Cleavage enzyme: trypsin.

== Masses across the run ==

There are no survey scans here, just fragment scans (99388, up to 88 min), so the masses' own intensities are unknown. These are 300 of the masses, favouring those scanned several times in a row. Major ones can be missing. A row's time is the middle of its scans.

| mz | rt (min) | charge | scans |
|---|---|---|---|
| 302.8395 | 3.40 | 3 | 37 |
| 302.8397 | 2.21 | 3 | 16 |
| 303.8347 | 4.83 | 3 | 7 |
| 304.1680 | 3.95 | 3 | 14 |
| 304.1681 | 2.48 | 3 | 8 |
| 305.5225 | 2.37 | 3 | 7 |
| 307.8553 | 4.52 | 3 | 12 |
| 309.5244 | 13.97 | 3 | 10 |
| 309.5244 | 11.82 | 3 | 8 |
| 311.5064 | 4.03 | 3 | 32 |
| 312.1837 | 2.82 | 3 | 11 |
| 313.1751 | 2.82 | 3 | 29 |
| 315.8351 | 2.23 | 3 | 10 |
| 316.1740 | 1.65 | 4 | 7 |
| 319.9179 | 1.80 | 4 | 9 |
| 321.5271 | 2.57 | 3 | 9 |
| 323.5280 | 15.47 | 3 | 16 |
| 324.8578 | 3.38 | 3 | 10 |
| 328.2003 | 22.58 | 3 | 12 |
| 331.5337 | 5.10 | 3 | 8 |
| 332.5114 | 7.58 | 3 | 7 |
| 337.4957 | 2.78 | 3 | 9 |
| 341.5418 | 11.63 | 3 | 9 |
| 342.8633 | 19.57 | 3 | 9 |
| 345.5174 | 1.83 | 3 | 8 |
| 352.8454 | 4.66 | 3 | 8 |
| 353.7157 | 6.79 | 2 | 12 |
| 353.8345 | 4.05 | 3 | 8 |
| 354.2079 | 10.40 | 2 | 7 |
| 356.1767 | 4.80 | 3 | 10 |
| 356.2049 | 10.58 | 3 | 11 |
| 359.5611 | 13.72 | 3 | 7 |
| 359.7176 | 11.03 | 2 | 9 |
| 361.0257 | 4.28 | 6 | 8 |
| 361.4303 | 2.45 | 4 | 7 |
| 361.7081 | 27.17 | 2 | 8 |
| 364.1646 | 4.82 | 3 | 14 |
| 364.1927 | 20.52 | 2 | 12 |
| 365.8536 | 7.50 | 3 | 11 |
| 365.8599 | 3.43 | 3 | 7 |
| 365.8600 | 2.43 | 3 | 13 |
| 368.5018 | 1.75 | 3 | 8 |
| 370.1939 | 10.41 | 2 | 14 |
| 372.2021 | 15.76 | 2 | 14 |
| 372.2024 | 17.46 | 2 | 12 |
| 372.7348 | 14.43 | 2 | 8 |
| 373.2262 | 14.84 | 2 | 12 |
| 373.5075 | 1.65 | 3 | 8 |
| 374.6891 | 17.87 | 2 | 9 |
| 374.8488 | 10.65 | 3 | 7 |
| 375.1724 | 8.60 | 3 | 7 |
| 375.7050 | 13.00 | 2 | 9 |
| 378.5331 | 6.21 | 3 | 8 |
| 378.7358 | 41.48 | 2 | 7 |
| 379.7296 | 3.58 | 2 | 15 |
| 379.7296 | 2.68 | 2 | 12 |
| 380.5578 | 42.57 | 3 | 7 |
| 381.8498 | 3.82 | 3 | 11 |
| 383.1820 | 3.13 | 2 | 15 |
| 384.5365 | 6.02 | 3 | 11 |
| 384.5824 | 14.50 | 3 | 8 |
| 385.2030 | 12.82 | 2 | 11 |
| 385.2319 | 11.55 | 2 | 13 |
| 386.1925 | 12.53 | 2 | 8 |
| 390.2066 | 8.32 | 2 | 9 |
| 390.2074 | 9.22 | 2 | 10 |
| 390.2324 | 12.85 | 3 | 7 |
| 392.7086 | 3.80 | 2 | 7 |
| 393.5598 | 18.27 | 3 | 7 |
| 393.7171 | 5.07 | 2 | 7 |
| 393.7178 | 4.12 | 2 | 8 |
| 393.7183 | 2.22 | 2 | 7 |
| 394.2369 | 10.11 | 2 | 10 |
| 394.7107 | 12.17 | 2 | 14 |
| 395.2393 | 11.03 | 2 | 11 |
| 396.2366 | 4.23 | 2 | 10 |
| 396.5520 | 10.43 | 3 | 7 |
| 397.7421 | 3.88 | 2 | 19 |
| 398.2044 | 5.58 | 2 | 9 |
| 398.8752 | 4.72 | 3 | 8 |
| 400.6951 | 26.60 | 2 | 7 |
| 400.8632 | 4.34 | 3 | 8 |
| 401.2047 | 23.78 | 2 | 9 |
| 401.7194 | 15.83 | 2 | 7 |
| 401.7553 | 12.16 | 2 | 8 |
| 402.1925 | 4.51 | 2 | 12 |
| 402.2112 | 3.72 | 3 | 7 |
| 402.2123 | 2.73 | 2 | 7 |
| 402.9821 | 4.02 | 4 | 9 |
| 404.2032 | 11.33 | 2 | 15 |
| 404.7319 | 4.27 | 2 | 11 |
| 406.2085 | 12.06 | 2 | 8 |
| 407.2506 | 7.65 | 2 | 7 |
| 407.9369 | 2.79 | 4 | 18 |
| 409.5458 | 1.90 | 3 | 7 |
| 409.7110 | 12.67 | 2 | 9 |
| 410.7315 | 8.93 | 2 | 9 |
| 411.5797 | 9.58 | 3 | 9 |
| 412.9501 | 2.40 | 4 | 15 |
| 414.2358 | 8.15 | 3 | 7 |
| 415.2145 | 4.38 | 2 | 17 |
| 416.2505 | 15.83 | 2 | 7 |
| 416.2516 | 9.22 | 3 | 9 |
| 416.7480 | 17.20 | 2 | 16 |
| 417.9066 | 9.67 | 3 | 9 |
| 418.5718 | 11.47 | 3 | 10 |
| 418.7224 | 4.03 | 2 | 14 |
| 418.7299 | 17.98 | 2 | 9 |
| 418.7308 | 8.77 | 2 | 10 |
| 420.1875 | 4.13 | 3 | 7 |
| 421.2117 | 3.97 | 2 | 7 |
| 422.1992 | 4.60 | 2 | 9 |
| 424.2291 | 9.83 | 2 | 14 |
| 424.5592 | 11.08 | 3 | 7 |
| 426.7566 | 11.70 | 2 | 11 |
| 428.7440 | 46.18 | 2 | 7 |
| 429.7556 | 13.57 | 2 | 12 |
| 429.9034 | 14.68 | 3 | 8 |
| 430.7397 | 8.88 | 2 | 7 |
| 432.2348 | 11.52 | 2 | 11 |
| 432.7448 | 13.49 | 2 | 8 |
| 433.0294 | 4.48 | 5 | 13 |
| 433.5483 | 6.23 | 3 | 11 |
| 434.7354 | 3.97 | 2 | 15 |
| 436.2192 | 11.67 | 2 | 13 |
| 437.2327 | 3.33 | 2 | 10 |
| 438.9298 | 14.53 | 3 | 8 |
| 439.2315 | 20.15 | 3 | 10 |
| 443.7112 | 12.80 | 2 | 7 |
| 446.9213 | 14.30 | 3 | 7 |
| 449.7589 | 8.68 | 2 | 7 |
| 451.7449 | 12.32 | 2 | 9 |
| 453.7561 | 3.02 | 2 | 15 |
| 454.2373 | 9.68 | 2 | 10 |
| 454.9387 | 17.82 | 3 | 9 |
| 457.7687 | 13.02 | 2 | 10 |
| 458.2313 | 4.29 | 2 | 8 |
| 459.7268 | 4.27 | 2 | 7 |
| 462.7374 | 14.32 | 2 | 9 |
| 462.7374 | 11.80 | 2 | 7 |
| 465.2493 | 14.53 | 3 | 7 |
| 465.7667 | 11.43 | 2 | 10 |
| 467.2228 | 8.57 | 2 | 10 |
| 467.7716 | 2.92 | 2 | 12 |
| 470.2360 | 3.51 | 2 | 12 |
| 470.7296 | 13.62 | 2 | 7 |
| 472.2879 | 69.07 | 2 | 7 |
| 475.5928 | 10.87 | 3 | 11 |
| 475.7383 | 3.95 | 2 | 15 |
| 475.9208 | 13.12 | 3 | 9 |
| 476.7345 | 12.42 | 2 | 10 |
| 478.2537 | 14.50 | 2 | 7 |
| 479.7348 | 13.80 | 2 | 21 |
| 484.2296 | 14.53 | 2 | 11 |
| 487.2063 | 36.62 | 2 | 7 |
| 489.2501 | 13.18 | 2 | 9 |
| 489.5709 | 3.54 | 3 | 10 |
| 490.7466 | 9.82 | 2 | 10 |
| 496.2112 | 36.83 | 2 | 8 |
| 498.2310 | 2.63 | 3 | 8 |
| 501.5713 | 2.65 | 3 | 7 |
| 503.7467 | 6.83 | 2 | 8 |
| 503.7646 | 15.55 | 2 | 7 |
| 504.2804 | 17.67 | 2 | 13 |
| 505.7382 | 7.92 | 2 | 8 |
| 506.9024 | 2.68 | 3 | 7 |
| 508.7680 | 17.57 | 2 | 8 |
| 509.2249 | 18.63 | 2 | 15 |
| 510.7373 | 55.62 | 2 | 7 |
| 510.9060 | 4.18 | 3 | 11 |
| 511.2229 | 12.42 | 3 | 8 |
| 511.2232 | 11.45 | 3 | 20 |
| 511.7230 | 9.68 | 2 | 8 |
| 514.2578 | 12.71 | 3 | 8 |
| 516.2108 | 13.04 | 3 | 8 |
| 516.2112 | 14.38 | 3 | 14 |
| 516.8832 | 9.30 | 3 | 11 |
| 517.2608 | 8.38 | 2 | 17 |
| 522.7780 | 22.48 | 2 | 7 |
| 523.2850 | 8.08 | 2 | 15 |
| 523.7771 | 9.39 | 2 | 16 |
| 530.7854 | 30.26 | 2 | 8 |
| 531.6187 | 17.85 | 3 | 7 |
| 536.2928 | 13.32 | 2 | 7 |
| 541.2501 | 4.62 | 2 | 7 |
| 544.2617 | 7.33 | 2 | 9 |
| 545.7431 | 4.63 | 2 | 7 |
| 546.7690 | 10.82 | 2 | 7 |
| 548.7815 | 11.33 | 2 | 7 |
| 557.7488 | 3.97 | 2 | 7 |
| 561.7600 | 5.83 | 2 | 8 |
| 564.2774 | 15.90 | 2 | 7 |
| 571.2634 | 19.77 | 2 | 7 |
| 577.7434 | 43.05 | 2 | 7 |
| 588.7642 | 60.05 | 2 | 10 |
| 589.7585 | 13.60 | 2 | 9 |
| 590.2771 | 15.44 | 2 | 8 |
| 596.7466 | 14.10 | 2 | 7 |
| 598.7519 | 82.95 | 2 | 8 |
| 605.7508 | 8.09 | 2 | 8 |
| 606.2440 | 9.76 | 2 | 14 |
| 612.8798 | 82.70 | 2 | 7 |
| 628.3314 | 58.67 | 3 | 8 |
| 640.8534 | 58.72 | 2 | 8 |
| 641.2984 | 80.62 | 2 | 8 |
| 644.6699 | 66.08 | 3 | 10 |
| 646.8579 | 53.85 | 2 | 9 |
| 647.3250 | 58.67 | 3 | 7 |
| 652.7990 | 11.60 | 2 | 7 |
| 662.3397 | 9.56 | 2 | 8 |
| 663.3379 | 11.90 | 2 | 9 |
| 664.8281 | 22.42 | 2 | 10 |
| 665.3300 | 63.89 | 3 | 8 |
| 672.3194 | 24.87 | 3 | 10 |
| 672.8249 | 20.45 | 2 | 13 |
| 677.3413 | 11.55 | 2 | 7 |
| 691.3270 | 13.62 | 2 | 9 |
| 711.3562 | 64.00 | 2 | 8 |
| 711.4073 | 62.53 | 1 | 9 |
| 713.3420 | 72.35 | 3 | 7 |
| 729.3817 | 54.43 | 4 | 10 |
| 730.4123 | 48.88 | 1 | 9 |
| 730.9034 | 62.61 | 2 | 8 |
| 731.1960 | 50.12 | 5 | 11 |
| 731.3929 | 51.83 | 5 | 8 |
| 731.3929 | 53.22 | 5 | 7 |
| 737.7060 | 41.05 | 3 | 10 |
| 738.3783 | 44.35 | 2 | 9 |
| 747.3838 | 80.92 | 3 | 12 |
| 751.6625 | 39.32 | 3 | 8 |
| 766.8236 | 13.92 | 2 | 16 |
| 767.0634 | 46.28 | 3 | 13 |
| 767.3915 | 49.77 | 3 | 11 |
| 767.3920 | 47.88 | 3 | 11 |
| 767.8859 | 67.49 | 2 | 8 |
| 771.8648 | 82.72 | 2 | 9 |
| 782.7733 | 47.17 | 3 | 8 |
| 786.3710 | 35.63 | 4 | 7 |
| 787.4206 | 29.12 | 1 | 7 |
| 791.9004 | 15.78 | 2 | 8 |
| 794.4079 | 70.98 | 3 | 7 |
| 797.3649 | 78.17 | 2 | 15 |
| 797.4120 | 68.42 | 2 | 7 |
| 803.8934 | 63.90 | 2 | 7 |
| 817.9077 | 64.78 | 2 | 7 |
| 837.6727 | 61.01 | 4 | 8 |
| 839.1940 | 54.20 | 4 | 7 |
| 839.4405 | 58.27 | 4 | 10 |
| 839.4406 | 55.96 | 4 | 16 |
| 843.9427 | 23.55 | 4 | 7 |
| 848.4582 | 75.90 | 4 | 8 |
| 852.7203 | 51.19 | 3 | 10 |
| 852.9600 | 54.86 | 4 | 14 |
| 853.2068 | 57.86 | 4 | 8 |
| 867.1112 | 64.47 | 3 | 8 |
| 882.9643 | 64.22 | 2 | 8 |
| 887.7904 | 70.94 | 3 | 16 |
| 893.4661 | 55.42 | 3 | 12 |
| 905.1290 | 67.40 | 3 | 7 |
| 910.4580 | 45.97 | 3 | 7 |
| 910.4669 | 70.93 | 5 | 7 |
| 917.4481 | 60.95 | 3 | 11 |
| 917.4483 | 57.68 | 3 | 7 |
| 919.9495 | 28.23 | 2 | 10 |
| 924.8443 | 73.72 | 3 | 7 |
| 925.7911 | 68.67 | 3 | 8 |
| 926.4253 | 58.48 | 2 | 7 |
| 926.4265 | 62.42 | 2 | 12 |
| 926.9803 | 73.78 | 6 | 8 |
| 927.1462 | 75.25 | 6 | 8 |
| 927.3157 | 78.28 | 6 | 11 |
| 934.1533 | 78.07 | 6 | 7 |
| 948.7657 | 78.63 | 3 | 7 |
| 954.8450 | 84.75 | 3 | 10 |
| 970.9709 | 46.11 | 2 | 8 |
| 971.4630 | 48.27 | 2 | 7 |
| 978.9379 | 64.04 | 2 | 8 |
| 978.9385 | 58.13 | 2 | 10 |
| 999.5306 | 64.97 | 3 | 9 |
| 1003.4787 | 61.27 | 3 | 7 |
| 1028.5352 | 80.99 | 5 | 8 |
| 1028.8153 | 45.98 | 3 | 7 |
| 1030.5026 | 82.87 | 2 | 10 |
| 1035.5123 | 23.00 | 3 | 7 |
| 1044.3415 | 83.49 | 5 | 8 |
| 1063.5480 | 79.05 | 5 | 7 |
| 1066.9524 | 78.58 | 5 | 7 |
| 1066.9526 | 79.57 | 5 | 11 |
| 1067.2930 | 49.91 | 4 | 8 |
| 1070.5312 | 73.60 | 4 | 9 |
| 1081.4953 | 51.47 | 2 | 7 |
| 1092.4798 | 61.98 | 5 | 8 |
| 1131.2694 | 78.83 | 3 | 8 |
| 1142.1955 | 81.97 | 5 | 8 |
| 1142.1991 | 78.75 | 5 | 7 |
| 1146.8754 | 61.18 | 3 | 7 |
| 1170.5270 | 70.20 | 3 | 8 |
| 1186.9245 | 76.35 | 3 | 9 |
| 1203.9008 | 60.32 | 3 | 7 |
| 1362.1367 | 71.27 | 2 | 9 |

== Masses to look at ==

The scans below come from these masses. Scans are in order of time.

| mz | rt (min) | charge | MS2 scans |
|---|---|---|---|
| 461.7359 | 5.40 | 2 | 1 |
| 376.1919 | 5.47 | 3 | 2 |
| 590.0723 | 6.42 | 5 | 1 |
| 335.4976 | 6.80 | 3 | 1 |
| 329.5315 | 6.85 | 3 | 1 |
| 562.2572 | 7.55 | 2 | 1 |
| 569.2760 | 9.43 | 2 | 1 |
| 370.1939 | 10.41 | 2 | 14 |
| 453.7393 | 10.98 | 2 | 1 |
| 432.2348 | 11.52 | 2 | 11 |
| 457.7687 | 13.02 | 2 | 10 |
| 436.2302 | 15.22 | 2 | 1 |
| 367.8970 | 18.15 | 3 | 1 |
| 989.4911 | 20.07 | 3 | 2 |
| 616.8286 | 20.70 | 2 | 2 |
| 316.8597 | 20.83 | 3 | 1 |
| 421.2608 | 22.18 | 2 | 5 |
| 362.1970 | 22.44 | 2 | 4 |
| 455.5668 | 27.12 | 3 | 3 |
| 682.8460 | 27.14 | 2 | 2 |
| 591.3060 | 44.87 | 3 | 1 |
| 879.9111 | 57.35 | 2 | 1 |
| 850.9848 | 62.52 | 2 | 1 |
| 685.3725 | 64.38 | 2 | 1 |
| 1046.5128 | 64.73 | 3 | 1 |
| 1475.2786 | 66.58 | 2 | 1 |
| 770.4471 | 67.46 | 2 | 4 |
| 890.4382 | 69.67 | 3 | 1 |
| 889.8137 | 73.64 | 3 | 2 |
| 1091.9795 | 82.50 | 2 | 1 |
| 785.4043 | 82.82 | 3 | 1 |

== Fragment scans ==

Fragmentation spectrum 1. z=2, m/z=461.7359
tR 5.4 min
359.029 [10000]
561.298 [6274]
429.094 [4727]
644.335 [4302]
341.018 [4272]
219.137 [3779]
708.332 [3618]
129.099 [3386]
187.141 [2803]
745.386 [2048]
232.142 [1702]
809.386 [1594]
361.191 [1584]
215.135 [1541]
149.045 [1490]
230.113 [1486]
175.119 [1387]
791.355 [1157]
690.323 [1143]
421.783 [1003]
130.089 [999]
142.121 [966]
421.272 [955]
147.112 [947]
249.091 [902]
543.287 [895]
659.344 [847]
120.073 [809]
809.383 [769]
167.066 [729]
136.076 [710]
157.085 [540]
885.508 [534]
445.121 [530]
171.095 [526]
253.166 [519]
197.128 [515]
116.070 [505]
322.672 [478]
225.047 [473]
Match: LTM(+15.99)TVEGR (99%)
Fragment matches: y1 (175.12) | a2 (187.14) | b2-H2O (197.13) | b2 (215.14) | y2 (232.14) | y5-H2O (543.29) | y5 (561.30) | y6-CH4SO (644.34) | y6-H2O (690.32) | y6 (708.33) | y7-CH4SO (745.39) | y7 (809.38)

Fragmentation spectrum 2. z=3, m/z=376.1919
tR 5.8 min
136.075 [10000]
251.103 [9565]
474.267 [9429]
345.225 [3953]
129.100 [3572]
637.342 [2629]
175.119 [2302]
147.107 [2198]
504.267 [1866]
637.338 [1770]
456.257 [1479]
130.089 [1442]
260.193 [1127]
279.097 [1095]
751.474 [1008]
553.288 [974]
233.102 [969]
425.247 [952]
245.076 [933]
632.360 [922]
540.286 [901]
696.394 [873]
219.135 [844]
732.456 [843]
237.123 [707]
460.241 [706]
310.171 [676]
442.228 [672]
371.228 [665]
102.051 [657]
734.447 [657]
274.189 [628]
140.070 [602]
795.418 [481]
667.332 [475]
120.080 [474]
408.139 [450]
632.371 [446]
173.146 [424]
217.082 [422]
Match: KETTYDEIK (75%)
Fragment matches: y1-NH3 (130.09) | Imm-Y (136.08) | y2 (260.19) | y3-H2O (371.23) | int(YDE) (408.14) | b4-H2O (442.23) | b4 (460.24) | y4 (504.27) | y5 (667.33)

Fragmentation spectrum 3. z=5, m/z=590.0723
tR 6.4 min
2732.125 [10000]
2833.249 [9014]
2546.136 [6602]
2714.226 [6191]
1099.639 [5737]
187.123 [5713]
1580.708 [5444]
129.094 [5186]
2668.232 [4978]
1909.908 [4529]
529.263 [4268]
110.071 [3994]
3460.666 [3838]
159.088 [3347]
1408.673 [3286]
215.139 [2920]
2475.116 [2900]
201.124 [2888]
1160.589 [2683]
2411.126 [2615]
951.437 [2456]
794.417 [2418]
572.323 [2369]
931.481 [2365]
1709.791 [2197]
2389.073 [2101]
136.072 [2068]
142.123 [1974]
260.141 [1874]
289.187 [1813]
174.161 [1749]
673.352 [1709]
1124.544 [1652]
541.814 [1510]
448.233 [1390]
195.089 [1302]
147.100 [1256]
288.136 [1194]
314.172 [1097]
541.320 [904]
Match: LTWASHEKMHEGDEGP(+15.99)GHHHKPGLGEG (45%) / LTWASHEKM(+15.99)HEGDEGPGHHHKPGLGEG (35%)
Fragment matches for the leading candidate: Imm-H (110.07) | b2 (215.14) | y6 (529.26) | y8 (794.42) | y9 (931.48) | y23 (2475.12) | y24 (2546.14) | b24-NH3 (2668.23) | y25-H2O (2714.23) | y26 (2833.25)

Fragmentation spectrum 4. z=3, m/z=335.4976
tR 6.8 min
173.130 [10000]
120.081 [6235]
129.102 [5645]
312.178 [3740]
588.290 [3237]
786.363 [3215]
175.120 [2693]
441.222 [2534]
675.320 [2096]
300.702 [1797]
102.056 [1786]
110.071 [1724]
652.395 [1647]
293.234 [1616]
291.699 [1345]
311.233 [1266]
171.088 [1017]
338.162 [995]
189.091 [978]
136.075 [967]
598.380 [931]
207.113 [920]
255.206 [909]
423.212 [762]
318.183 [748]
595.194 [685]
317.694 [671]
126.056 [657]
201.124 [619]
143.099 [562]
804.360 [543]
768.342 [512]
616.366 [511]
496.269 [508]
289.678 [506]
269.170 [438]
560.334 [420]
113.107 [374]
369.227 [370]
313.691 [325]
Match: SIESFEHR (99%)
Fragment matches: Imm-E (102.06) | Imm-H (110.07) | Imm-F (120.08) | a2 (173.13) | y1 (175.12) | b2 (201.12) | y2 (312.18) | y5++ (338.16) | y3-H2O (423.21) | y3 (441.22) | y4 (588.29) | y5 (675.32) | y6-H2O (786.36) | y6 (804.36)

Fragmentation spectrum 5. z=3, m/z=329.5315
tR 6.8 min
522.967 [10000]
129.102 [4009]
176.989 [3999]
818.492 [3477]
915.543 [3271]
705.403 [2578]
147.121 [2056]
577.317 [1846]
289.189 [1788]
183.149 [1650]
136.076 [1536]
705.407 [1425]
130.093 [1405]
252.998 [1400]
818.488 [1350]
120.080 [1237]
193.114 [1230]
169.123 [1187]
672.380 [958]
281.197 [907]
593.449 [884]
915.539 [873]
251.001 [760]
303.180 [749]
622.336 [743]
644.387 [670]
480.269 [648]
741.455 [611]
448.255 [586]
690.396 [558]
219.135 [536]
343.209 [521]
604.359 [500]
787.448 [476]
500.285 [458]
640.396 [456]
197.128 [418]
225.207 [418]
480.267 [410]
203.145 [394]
Match: APLTRPGFK (90%)
Fragment matches: Imm-F (120.08) | y1-H2O (129.10) | y4 (448.26) | y5 (604.36) | y6 (705.40) | y7 (818.49) | y8 (915.54)

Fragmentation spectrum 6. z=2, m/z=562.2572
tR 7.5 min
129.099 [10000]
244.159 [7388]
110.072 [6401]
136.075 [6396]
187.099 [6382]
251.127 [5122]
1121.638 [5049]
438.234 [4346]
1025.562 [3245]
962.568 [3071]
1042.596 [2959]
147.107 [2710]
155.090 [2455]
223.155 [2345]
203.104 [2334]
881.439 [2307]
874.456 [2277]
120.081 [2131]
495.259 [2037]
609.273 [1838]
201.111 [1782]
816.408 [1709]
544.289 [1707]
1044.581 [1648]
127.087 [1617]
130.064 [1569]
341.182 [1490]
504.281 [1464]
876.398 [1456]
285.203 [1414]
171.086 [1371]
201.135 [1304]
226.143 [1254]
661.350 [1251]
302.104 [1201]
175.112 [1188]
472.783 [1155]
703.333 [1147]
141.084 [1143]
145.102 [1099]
Match: DGEAGAQGPPGPA (70%)
Fragment matches: b3 (302.10) | y4 (341.18) | y5 (438.23) | y6 (495.26)

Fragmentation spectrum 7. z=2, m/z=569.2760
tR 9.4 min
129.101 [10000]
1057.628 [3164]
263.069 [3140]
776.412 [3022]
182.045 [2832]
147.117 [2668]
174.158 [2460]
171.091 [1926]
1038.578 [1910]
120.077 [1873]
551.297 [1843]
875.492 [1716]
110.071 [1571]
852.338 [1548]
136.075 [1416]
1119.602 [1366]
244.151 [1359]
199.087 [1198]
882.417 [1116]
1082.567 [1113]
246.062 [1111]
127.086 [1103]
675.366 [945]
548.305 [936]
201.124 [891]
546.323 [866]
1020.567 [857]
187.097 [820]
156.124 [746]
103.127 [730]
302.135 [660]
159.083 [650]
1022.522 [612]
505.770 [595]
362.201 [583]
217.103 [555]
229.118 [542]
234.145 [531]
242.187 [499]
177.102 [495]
Match: DM(+15.99)VTEAIQSK (99%)
Fragment matches: y1-H2O (129.10) | y2 (234.15) | b2 (263.07) | y3 (362.20) | y5 (546.32) | y6 (675.37) | y7 (776.41) | y8 (875.49) | y9 (1022.52)

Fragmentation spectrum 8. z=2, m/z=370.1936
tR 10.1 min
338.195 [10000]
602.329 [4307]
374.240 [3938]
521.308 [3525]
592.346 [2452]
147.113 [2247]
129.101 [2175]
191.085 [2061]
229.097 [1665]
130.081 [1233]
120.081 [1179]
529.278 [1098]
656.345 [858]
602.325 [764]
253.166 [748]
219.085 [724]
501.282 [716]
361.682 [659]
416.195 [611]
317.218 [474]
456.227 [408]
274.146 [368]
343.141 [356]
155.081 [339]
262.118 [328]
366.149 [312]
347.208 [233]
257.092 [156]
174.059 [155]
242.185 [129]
Match: M(+15.99)AFGGLK (99%)
Fragment matches: Imm-F (120.08) | y1-H2O (129.10) | y1 (147.11) | b2-CH4SO (155.08) | a2 (191.09) | y2-H2O (242.19) | int(FGG) (262.12) | y3 (317.22) | precursor-CH4SO++ (338.20) | precursor-NH3++ (361.68) | b3 (366.15) | y4 (374.24) | b5-CH4SO (416.20) | y5 (521.31) | b6-CH4SO (529.28) | y6 (592.35)

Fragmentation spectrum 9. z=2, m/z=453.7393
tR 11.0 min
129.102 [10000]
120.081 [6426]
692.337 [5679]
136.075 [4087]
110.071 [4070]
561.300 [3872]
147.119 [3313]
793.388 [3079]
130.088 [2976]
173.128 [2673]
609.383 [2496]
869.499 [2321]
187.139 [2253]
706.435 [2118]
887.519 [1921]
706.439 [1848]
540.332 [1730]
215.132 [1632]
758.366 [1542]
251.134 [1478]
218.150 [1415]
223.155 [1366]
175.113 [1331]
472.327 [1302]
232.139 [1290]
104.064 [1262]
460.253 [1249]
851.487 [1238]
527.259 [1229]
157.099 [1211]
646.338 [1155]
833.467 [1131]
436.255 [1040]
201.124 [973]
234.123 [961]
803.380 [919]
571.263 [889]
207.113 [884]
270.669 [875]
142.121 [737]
Against scan 1, the neutral mass is about 15.99 Da lighter. Recurring here: scan 1's y2 and y5. Moved by the same mass: scan 1's y6 to 692.34, y7 to 793.39.
Match: LTMTVEGR (99%)
Fragment matches: y2 (232.14) | y4 (460.25) | y5 (561.30) | y6 (692.34) | y7 (793.39)

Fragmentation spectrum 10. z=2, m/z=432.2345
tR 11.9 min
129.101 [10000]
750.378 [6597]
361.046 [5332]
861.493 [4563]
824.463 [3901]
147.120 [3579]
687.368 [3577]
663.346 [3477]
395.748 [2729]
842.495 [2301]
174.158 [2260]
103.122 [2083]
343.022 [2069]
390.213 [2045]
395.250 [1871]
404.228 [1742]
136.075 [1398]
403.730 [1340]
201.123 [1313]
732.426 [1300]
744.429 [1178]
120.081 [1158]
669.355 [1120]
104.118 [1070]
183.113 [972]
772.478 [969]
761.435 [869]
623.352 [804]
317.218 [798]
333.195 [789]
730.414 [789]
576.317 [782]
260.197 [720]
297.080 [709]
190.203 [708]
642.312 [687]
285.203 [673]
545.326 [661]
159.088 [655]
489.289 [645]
Match: LSSSVGWK (99%)
Fragment matches: y1-H2O (129.10) | b2-H2O (183.11) | b2 (201.12) | y2 (333.20) | y3 (390.21) | y4 (489.29) | y5 (576.32) | y6 (663.35) | y7 (750.38)

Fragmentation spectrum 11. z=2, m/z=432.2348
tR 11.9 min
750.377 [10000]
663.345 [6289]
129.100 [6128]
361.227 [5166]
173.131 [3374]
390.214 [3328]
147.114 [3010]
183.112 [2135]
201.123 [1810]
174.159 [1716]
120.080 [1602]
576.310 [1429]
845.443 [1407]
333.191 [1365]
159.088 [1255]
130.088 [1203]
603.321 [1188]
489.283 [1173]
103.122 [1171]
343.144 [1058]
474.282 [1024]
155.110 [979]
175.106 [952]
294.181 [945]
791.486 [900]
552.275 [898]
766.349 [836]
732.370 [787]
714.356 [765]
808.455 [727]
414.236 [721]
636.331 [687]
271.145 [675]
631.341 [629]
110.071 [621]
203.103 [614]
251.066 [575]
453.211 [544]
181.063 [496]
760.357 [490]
The same precursor as scan 10 and at about the same time. Shared peaks include scan 10's b2, y2, y3, y4, y5, y6 and y7.
Match: LSSSVGWK (99%)
Fragment matches: y1-NH3 (130.09) | y1 (147.11) | a2 (173.13) | b2-H2O (183.11) | b2 (201.12) | y2 (333.19) | y3 (390.21) | y4 (489.28) | y5 (576.31) | y6 (663.35) | y7-H2O (732.37) | y7 (750.38)

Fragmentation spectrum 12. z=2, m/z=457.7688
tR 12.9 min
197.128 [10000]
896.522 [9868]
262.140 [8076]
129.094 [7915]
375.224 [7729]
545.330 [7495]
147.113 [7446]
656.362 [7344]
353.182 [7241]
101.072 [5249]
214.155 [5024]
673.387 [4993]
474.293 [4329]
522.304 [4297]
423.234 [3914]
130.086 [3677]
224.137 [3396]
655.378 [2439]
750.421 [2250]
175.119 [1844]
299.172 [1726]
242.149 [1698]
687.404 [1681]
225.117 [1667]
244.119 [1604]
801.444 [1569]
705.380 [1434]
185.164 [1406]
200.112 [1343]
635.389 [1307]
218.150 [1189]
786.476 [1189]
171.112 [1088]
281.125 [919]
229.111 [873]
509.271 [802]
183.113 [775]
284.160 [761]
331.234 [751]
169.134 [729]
Match: QLQAVLDK (99%)
Fragment matches: a1 (101.07) | y1-NH3 (130.09) | y1 (147.11) | int(AV) (171.11) | a2 (214.16) | b2-H2O (224.14) | b2 (242.15) | y2 (262.14) | int(QAV) (299.17) | b3-NH3 (353.18) | y3 (375.22) | b4-H2O (423.23) | y4 (474.29) | b5-H2O (522.30) | y5 (545.33) | b6-H2O (635.39) | y6-H2O (655.38) | y6-NH3 (656.36) | y6 (673.39) | b7-H2O (750.42) | y7 (786.48)

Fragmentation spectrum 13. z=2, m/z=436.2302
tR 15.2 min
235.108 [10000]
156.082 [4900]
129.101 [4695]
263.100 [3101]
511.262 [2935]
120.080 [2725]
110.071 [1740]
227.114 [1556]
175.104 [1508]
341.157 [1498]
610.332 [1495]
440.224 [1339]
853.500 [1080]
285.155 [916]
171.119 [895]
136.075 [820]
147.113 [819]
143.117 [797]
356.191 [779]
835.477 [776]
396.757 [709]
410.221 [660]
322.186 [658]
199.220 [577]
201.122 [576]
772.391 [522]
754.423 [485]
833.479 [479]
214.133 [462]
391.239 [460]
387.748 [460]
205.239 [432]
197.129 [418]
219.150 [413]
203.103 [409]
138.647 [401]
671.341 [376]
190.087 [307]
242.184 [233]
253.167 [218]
Match: VTYFVDK (98%)
Fragment matches: Imm-F (120.08) | Imm-Y (136.08) | y1 (147.11) | b2 (201.12) | b4 (511.26) | b5 (610.33) | y5 (671.34) | y6 (772.39)

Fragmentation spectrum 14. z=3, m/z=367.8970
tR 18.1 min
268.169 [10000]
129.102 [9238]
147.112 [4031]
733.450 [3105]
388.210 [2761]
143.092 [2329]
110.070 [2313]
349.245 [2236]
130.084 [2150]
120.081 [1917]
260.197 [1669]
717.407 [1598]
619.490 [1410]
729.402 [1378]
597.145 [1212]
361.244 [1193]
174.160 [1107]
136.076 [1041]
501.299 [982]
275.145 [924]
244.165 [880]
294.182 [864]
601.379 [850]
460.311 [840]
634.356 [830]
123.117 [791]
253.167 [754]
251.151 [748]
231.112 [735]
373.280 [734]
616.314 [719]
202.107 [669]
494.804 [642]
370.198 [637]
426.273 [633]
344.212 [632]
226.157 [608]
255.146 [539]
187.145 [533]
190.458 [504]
Match: LHHIVELLK (99%)
Fragment matches: Imm-H (110.07) | y1-H2O (129.10) | y1-NH3 (130.08) | y1 (147.11) | y3++ (187.15) | b2 (251.15) | y2 (260.20) | b3-H2O (370.20) | y3 (373.28) | b3 (388.21) | y7++ (426.27) | y8++ (494.80) | b4 (501.30) | b6 (729.40)

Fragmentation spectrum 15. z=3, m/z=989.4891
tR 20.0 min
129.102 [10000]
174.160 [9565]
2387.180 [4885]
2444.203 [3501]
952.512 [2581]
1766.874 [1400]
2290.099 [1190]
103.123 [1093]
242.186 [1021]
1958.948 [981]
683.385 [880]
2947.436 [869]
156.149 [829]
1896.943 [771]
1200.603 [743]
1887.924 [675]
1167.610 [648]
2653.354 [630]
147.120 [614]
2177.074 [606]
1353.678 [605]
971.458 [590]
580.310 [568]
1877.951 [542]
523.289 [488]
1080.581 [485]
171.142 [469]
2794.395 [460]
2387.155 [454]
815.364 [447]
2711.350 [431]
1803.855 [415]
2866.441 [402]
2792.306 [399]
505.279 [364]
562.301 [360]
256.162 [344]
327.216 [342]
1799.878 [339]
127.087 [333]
Match: GPTGPIGPP(+15.99)GPAGQP(+15.99)GDKGESGAP(+15.99)GVP(+15.99)GIAGPR (35%)
Fragment matches: a2 (127.09) | b6-H2O (505.28) | b6 (523.29) | b7-H2O (562.30) | b7 (580.31) | y7 (683.39) | y10 (952.51) | y12 (1080.58) | y13 (1167.61) | b14 (1200.60) | y15 (1353.68) | y19 (1766.87) | b20 (1799.88) | y24 (2177.07) | y25 (2290.10) | y26 (2387.16) | y27 (2444.20) | y30 (2711.35) | b32 (2792.31) | y31-H2O (2794.40)

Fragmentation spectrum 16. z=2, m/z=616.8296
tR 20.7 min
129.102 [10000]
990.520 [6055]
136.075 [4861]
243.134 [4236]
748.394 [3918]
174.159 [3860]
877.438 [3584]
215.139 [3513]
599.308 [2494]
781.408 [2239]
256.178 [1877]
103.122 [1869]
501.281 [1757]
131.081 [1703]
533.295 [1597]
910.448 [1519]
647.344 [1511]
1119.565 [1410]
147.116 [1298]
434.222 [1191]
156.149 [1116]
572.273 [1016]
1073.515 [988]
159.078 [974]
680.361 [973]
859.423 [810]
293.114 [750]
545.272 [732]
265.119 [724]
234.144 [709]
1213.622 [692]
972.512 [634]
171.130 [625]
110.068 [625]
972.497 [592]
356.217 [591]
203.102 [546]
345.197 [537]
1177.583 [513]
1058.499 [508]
Match: IELETNSTLGR (99%)
Fragment matches: a2 (215.14) | b2 (243.13) | b3 (356.22) | y6 (647.34) | y7 (748.39) | y8-H2O (859.42) | y8 (877.44) | y9-H2O (972.51) | y9 (990.52) | y10 (1119.57)

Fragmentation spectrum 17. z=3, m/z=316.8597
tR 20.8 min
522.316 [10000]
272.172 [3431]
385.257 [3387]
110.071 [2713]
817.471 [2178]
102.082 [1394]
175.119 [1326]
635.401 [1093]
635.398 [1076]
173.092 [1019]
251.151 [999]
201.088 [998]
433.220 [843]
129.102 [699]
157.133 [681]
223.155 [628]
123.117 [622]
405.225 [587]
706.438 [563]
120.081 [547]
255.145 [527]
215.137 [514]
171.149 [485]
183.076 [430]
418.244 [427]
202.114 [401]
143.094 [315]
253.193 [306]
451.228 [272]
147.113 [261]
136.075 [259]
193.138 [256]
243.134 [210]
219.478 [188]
Match: IEALHLPR (99%)
Fragment matches: Imm-H (110.07) | int(EA-CO) (173.09) | y1 (175.12) | int(EA-H2O) (183.08) | int(EA) (201.09) | a2 (215.14) | int(LH-CO) (223.16) | b2 (243.13) | int(LH) (251.15) | y2-NH3 (255.15) | y2 (272.17) | y3 (385.26) | y7++ (418.24) | int(EALH) (451.23) | y4 (522.32) | y5 (635.40) | y6 (706.44) | y7-H2O (817.47)

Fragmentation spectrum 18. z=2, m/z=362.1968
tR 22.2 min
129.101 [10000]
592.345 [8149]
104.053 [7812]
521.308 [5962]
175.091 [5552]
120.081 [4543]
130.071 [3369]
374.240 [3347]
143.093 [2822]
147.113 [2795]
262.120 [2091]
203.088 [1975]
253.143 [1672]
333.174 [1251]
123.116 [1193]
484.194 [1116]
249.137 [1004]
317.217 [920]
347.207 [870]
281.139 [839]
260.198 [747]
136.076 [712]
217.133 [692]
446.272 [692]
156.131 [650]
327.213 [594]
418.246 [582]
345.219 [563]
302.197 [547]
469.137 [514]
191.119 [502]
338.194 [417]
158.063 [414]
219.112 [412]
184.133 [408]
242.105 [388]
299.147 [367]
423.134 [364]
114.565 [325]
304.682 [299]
Relative to scan 8, this peptide measures about 15.99 Da lighter. Recurring here: that scan's y1, y3, y4, y5 and y6.
Match: MAFGGLK (99%)
Fragment matches: Imm-M (104.05) | Imm-F (120.08) | y1-H2O (129.10) | y1 (147.11) | a2 (175.09) | int(AF-CO) (191.12) | int(AF) (219.11) | y2 (260.20) | int(FGG) (262.12) | y3 (317.22) | y4 (374.24) | y5 (521.31) | y6 (592.35)

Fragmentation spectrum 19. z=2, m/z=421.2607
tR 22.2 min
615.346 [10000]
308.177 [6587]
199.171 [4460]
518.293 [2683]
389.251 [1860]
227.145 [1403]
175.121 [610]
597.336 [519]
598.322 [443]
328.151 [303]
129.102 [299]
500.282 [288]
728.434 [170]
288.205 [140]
Match: LLPETLR (99%)
Fragment matches: y1 (175.12) | y2 (288.21) | y5++ (308.18) | int(PET) (328.15) | y3 (389.25) | y4-H2O (500.28) | y4 (518.29) | y5-H2O (597.34) | y5-NH3 (598.32) | y5 (615.35) | y6 (728.43)

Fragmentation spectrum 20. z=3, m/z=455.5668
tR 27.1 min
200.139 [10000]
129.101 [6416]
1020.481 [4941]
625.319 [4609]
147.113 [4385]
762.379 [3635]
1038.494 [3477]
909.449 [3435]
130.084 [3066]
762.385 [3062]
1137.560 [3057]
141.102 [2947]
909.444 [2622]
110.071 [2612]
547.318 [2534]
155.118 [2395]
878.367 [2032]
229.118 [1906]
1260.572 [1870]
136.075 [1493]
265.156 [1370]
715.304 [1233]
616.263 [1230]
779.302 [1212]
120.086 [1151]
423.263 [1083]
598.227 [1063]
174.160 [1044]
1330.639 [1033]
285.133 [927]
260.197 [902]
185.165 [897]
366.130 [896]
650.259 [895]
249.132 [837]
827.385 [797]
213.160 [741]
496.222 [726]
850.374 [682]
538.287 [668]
Match: NIVEFHSDYIK (99%)
Fragment matches: Imm-H (110.07) | y1-H2O (129.10) | y1-NH3 (130.08) | Imm-Y (136.08) | y1 (147.11) | int(IV-CO) (185.17) | a2 (200.14) | int(IV) (213.16) | int(VE) (229.12) | y2 (260.20) | int(FH) (285.13) | int(SDY) (366.13) | y3 (423.26) | y4 (538.29) | y5 (625.32) | y6 (762.38) | y7 (909.45) | y8-H2O (1020.48) | y8 (1038.49) | y9 (1137.56)

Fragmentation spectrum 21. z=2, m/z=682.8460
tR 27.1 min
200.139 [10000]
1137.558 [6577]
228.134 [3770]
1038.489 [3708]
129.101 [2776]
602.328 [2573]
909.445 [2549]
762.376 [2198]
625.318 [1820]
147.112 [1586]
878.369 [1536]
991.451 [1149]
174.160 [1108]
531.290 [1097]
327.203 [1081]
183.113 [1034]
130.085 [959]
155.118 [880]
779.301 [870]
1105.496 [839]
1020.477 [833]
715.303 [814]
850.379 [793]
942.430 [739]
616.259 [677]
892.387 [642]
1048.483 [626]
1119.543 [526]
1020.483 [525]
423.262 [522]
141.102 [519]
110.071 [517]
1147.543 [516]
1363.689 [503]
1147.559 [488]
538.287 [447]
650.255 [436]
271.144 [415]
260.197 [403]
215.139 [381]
Same neutral mass as scan 20, at another charge and at about the same time. Shared peaks include that scan's y2, y3, y4, y5, y6, y7, y8 and y9.
Match: NIVEFHSDYIK (99%)
Fragment matches: Imm-H (110.07) | y1-H2O (129.10) | y1-NH3 (130.09) | y1 (147.11) | a2 (200.14) | b2 (228.13) | y2 (260.20) | b3 (327.20) | y3 (423.26) | y4 (538.29) | y5 (625.32) | y6 (762.38) | y7 (909.45) | b8 (942.43) | y8-H2O (1020.48) | y8 (1038.49) | b9 (1105.50) | y9-H2O (1119.54) | y9 (1137.56)

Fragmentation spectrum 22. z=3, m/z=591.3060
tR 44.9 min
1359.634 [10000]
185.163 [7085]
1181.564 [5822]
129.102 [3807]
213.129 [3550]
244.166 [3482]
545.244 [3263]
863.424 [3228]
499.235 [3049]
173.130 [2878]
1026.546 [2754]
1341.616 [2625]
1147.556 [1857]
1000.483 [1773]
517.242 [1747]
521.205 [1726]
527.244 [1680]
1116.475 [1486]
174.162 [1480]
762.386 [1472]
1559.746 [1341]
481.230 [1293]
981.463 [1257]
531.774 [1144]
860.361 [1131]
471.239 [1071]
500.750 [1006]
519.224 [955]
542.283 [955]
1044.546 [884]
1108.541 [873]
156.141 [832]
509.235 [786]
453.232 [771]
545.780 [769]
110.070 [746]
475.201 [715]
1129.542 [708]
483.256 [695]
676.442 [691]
Match: IVSLPDFHTFDQQPK (99%)
Fragment matches: Imm-H (110.07) | y1-H2O (129.10) | a2 (185.16) | y2 (244.17) | y4-NH3 (483.26) | y8++ (500.75) | int(FDQQ) (519.22) | y6 (762.39) | y7 (863.42) | y8 (1000.48) | y9-H2O (1129.54) | y9 (1147.56) | y11-H2O (1341.62) | y11 (1359.63) | y13 (1559.75)

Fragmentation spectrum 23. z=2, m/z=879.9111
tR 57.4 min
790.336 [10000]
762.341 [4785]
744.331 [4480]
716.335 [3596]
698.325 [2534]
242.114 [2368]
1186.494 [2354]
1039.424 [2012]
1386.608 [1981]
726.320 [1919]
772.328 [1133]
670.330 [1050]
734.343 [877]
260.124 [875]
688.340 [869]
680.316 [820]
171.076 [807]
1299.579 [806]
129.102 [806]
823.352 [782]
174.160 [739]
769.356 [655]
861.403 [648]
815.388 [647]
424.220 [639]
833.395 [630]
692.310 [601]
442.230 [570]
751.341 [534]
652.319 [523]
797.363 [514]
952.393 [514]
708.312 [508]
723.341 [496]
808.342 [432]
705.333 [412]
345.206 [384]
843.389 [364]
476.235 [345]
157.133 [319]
Match: STAISLFSEMTDDDVK (99%)
Fragment matches: y1-H2O (129.10) | b2-H2O (171.08) | b3-H2O (242.11) | b3 (260.12) | b5-H2O (442.23) | y4 (476.24) | y6 (692.31) | y7 (823.35) | y8 (952.39) | y9 (1039.42) | y10 (1186.49) | y11 (1299.58) | y12 (1386.61)

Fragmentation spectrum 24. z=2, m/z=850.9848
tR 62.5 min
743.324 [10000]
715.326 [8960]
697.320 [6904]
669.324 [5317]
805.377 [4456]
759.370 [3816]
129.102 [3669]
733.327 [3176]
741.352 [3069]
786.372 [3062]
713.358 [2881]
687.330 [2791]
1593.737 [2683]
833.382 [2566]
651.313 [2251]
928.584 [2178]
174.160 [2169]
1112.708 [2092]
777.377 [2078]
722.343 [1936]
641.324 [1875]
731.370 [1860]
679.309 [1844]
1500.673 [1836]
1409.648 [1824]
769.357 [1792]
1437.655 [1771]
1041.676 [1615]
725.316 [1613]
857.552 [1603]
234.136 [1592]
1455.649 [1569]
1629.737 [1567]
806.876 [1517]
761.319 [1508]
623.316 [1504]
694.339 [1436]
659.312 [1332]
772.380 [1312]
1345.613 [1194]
Match: DKDTQALAAAALLALSK with an M+1 precursor (85%)
Fragment matches: y1-H2O (129.10) | b6 (659.31) | b7 (772.38) | y9 (857.55) | y10 (928.58) | y11 (1041.68) | y12 (1112.71)

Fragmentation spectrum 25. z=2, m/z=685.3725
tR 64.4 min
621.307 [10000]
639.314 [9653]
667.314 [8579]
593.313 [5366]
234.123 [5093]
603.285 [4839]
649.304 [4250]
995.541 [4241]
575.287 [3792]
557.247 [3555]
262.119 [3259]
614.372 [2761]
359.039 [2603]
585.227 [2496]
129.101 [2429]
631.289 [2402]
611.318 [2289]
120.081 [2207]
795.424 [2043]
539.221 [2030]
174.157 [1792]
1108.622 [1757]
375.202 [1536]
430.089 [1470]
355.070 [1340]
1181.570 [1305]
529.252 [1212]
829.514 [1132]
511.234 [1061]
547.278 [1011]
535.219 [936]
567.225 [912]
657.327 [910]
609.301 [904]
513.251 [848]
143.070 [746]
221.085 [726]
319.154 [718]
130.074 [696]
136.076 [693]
Match: NFISLYGDLLSK (60%)
Fragment matches: Imm-F (120.08) | y1-H2O (129.10) | Imm-Y (136.08) | a2 (234.12) | b2 (262.12) | b3 (375.20) | y7 (795.42) | y9 (995.54) | y10 (1108.62)

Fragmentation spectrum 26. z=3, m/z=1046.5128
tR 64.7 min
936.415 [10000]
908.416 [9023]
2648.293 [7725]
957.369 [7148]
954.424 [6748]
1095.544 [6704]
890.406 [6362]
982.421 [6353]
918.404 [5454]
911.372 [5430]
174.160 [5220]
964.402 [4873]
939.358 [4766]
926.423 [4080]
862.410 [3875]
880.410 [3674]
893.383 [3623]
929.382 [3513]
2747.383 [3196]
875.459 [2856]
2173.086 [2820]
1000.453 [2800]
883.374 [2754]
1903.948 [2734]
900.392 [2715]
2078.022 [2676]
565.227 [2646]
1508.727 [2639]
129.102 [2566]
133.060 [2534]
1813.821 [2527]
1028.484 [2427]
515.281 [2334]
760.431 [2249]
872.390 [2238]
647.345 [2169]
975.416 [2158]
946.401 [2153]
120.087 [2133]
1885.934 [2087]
Match: GPSFVGDLTLAHEGFVGGAEVGYDISAGAVSR with an M+2 precursor (90%)
Fragment matches: y7 (647.35) | y8 (760.43) | y9 (875.46) | y11 (1095.54) | y16 (1508.73) | y27 (2648.29) | y28 (2747.38)

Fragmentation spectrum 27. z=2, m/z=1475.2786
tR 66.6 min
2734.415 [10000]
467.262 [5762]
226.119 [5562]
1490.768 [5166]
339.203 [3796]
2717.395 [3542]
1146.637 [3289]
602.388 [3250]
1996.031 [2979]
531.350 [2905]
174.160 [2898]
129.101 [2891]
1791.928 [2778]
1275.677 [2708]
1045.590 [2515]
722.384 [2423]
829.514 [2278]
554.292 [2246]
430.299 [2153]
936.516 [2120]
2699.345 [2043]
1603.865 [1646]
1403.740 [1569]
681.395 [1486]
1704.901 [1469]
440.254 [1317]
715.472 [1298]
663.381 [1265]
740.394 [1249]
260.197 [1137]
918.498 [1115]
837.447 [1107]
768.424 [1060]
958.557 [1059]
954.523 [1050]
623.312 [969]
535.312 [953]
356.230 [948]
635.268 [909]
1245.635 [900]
Match: LTPQLQSSVGFSTLSQETSENLATGILK (99%)
Fragment matches: y1-H2O (129.10) | int(PQ) (226.12) | y2 (260.20) | int(PQL) (339.20) | y4 (430.30) | b4 (440.25) | int(PQLQ) (467.26) | y5 (531.35) | int(PQLQS) (554.29) | y6 (602.39) | b6-H2O (663.38) | b6 (681.40) | y7 (715.47) | b7 (768.42) | y8 (829.51) | b8-H2O (837.45) | b9-H2O (936.52) | b9 (954.52) | y9 (958.56) | y10 (1045.59) | y11 (1146.64) | y12 (1275.68) | y13 (1403.74) | y14 (1490.77) | y15 (1603.87) | y16 (1704.90) | y17 (1791.93) | y19 (1996.03) | y26-H2O (2717.40)

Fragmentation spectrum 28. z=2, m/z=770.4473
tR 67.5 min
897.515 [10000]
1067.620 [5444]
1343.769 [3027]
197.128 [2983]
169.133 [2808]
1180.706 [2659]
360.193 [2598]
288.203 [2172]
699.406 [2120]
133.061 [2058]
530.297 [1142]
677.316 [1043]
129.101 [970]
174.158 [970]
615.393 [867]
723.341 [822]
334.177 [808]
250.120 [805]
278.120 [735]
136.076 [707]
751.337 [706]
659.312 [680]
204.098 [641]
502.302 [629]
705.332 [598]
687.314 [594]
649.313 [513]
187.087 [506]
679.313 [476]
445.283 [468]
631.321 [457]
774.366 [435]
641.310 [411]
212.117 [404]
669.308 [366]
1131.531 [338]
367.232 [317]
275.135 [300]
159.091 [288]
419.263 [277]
Match: no confident match

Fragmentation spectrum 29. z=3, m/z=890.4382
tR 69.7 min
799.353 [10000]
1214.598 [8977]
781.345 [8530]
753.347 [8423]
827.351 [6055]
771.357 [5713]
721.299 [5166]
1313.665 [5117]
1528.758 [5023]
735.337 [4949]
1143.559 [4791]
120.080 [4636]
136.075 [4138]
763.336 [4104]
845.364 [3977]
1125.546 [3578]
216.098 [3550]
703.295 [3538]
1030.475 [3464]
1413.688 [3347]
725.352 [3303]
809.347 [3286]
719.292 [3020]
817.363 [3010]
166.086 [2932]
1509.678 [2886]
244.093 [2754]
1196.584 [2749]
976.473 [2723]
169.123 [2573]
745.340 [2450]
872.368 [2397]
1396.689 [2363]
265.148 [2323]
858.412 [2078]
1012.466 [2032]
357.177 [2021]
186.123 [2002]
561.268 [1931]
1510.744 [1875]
Match: ENLFFNHQLAVTNPVSNYTTNVF (90%)
Fragment matches: Imm-F (120.08) | Imm-Y (136.08) | y1 (166.09) | a2 (216.10) | b2 (244.09) | b3 (357.18) | int(PVSNY) (561.27) | b8-H2O (1012.47) | b8 (1030.48) | b9-H2O (1125.55) | b9 (1143.56) | b10-H2O (1196.58) | b10 (1214.60) | b11 (1313.67) | b12-H2O (1396.69) | b13-H2O (1510.74) | b13 (1528.76)

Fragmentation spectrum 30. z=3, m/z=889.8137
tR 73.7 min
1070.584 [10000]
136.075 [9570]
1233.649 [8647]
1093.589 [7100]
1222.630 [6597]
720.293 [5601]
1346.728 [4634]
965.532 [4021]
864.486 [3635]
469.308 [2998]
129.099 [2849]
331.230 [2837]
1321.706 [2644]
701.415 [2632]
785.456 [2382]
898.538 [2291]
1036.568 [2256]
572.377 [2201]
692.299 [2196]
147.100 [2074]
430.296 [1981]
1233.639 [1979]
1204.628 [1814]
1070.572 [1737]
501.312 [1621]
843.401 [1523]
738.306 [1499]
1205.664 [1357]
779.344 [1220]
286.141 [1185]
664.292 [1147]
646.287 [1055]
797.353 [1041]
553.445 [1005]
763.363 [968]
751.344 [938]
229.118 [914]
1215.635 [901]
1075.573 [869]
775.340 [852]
Match: KVAGITTNIGDYLVEGATYEAAVALK (99%)
Fragment matches: Imm-Y (136.08) | int(VE) (229.12) | int(IGD) (286.14) | y3 (331.23) | y4 (430.30) | b5 (469.31) | y6 (572.38) | y7 (701.42) | b8 (785.46) | y8 (864.49) | b9 (898.54) | y9 (965.53) | y10 (1036.57) | b11 (1070.58) | y11-H2O (1075.57) | y11 (1093.59) | b24++ (1204.63) | b12-H2O (1215.64) | y12 (1222.63) | b12 (1233.65) | y13 (1321.71) | b13 (1346.73)

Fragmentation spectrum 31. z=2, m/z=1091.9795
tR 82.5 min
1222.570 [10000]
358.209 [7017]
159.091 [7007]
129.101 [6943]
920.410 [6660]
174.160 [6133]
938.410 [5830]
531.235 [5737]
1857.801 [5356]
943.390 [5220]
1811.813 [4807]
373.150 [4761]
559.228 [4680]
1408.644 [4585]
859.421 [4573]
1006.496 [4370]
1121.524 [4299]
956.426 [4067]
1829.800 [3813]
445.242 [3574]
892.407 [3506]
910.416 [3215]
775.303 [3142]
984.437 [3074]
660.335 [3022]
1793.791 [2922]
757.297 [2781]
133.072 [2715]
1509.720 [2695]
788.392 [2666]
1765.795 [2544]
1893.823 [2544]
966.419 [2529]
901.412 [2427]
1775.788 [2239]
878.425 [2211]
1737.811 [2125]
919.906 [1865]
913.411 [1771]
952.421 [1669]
Match: (-17.03)-QFNWDTWTDFAQNTSPNK (99%)
Fragment matches: y1-H2O (129.10) | Imm-W (159.09) | y3 (358.21) | b3 (373.15) | y4 (445.24) | a4 (531.24) | b4 (559.23) | y6 (660.34) | b6-H2O (757.30) | b6 (775.30) | y7 (788.39) | y8 (859.42) | b7-H2O (943.39) | y9 (1006.50) | y10 (1121.52) | y11 (1222.57) | y12 (1408.64) | y13 (1509.72) | y15-NH3 (1793.79)

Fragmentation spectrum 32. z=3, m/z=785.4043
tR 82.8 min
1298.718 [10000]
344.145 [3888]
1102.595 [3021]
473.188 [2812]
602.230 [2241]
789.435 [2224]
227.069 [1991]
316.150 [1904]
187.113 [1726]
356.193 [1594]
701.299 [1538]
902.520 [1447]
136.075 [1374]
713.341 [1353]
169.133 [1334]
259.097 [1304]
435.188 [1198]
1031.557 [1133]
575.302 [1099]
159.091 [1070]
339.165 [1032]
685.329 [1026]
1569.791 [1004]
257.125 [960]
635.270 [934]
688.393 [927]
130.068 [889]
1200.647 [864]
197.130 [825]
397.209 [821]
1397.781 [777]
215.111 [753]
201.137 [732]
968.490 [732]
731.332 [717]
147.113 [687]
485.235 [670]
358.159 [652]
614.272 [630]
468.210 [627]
Match: (+42.01)-SDVEEVQQVPVAELTIEDALK (99%)
Fragment matches: y1 (147.11) | int(VP-CO) (169.13) | int(VP) (197.13) | b2-H2O (227.07) | int(QQ) (257.13) | a3 (316.15) | b3 (344.15) | int(VQQ) (356.19) | int(VEE) (358.16) | int(PVAE) (397.21) | b4 (473.19) | int(EVQQ) (485.24) | y5 (575.30) | b5 (602.23) | y6 (688.39) | b6 (701.30) | y7 (789.44) | y8 (902.52) | y9 (1031.56) | y10 (1102.60) | y12 (1298.72) | y13 (1397.78)

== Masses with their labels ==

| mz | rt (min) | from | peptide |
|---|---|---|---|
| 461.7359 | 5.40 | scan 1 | LTM(+15.99)TVEGR |
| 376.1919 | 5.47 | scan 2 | KETTYDEIK (uncertain) |
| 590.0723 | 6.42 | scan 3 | LTWASHEKMHEGDEGP(+15.99)GHHHKPGLGEG (site uncertain) |
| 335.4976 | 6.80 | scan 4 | SIESFEHR |
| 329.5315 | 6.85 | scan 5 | APLTRPGFK |
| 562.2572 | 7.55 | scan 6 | DGEAGAQGPPGPA (uncertain) |
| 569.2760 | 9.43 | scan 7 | DM(+15.99)VTEAIQSK |
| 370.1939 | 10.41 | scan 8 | M(+15.99)AFGGLK |
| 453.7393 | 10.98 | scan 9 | LTMTVEGR |
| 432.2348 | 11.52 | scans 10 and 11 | LSSSVGWK |
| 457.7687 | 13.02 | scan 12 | QLQAVLDK |
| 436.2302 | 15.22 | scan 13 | VTYFVDK |
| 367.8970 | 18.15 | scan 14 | LHHIVELLK |
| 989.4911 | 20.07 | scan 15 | GPTGPIGPP(+15.99)GPAGQP(+15.99)GDKGESGAP(+15.99)GVP(+15.99)GIAGPR (only a guess) |
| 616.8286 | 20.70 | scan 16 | IELETNSTLGR |
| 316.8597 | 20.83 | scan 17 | IEALHLPR |
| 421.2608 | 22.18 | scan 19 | LLPETLR |
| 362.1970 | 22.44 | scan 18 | MAFGGLK |
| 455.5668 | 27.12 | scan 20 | NIVEFHSDYIK |
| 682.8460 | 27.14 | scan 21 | NIVEFHSDYIK |
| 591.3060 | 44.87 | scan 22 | IVSLPDFHTFDQQPK |
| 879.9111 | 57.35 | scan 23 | STAISLFSEMTDDDVK |
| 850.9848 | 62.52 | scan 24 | DKDTQALAAAALLALSK with an M+1 precursor |
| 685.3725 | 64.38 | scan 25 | NFISLYGDLLSK (uncertain) |
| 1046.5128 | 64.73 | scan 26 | GPSFVGDLTLAHEGFVGGAEVGYDISAGAVSR with an M+2 precursor |
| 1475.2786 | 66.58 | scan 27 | LTPQLQSSVGFSTLSQETSENLATGILK |
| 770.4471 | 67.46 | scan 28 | unknown |
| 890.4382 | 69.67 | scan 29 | ENLFFNHQLAVTNPVSNYTTNVF |
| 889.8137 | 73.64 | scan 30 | KVAGITTNIGDYLVEGATYEAAVALK |
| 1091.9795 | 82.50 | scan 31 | (-17.03)-QFNWDTWTDFAQNTSPNK |
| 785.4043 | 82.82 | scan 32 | (+42.01)-SDVEEVQQVPVAELTIEDALK |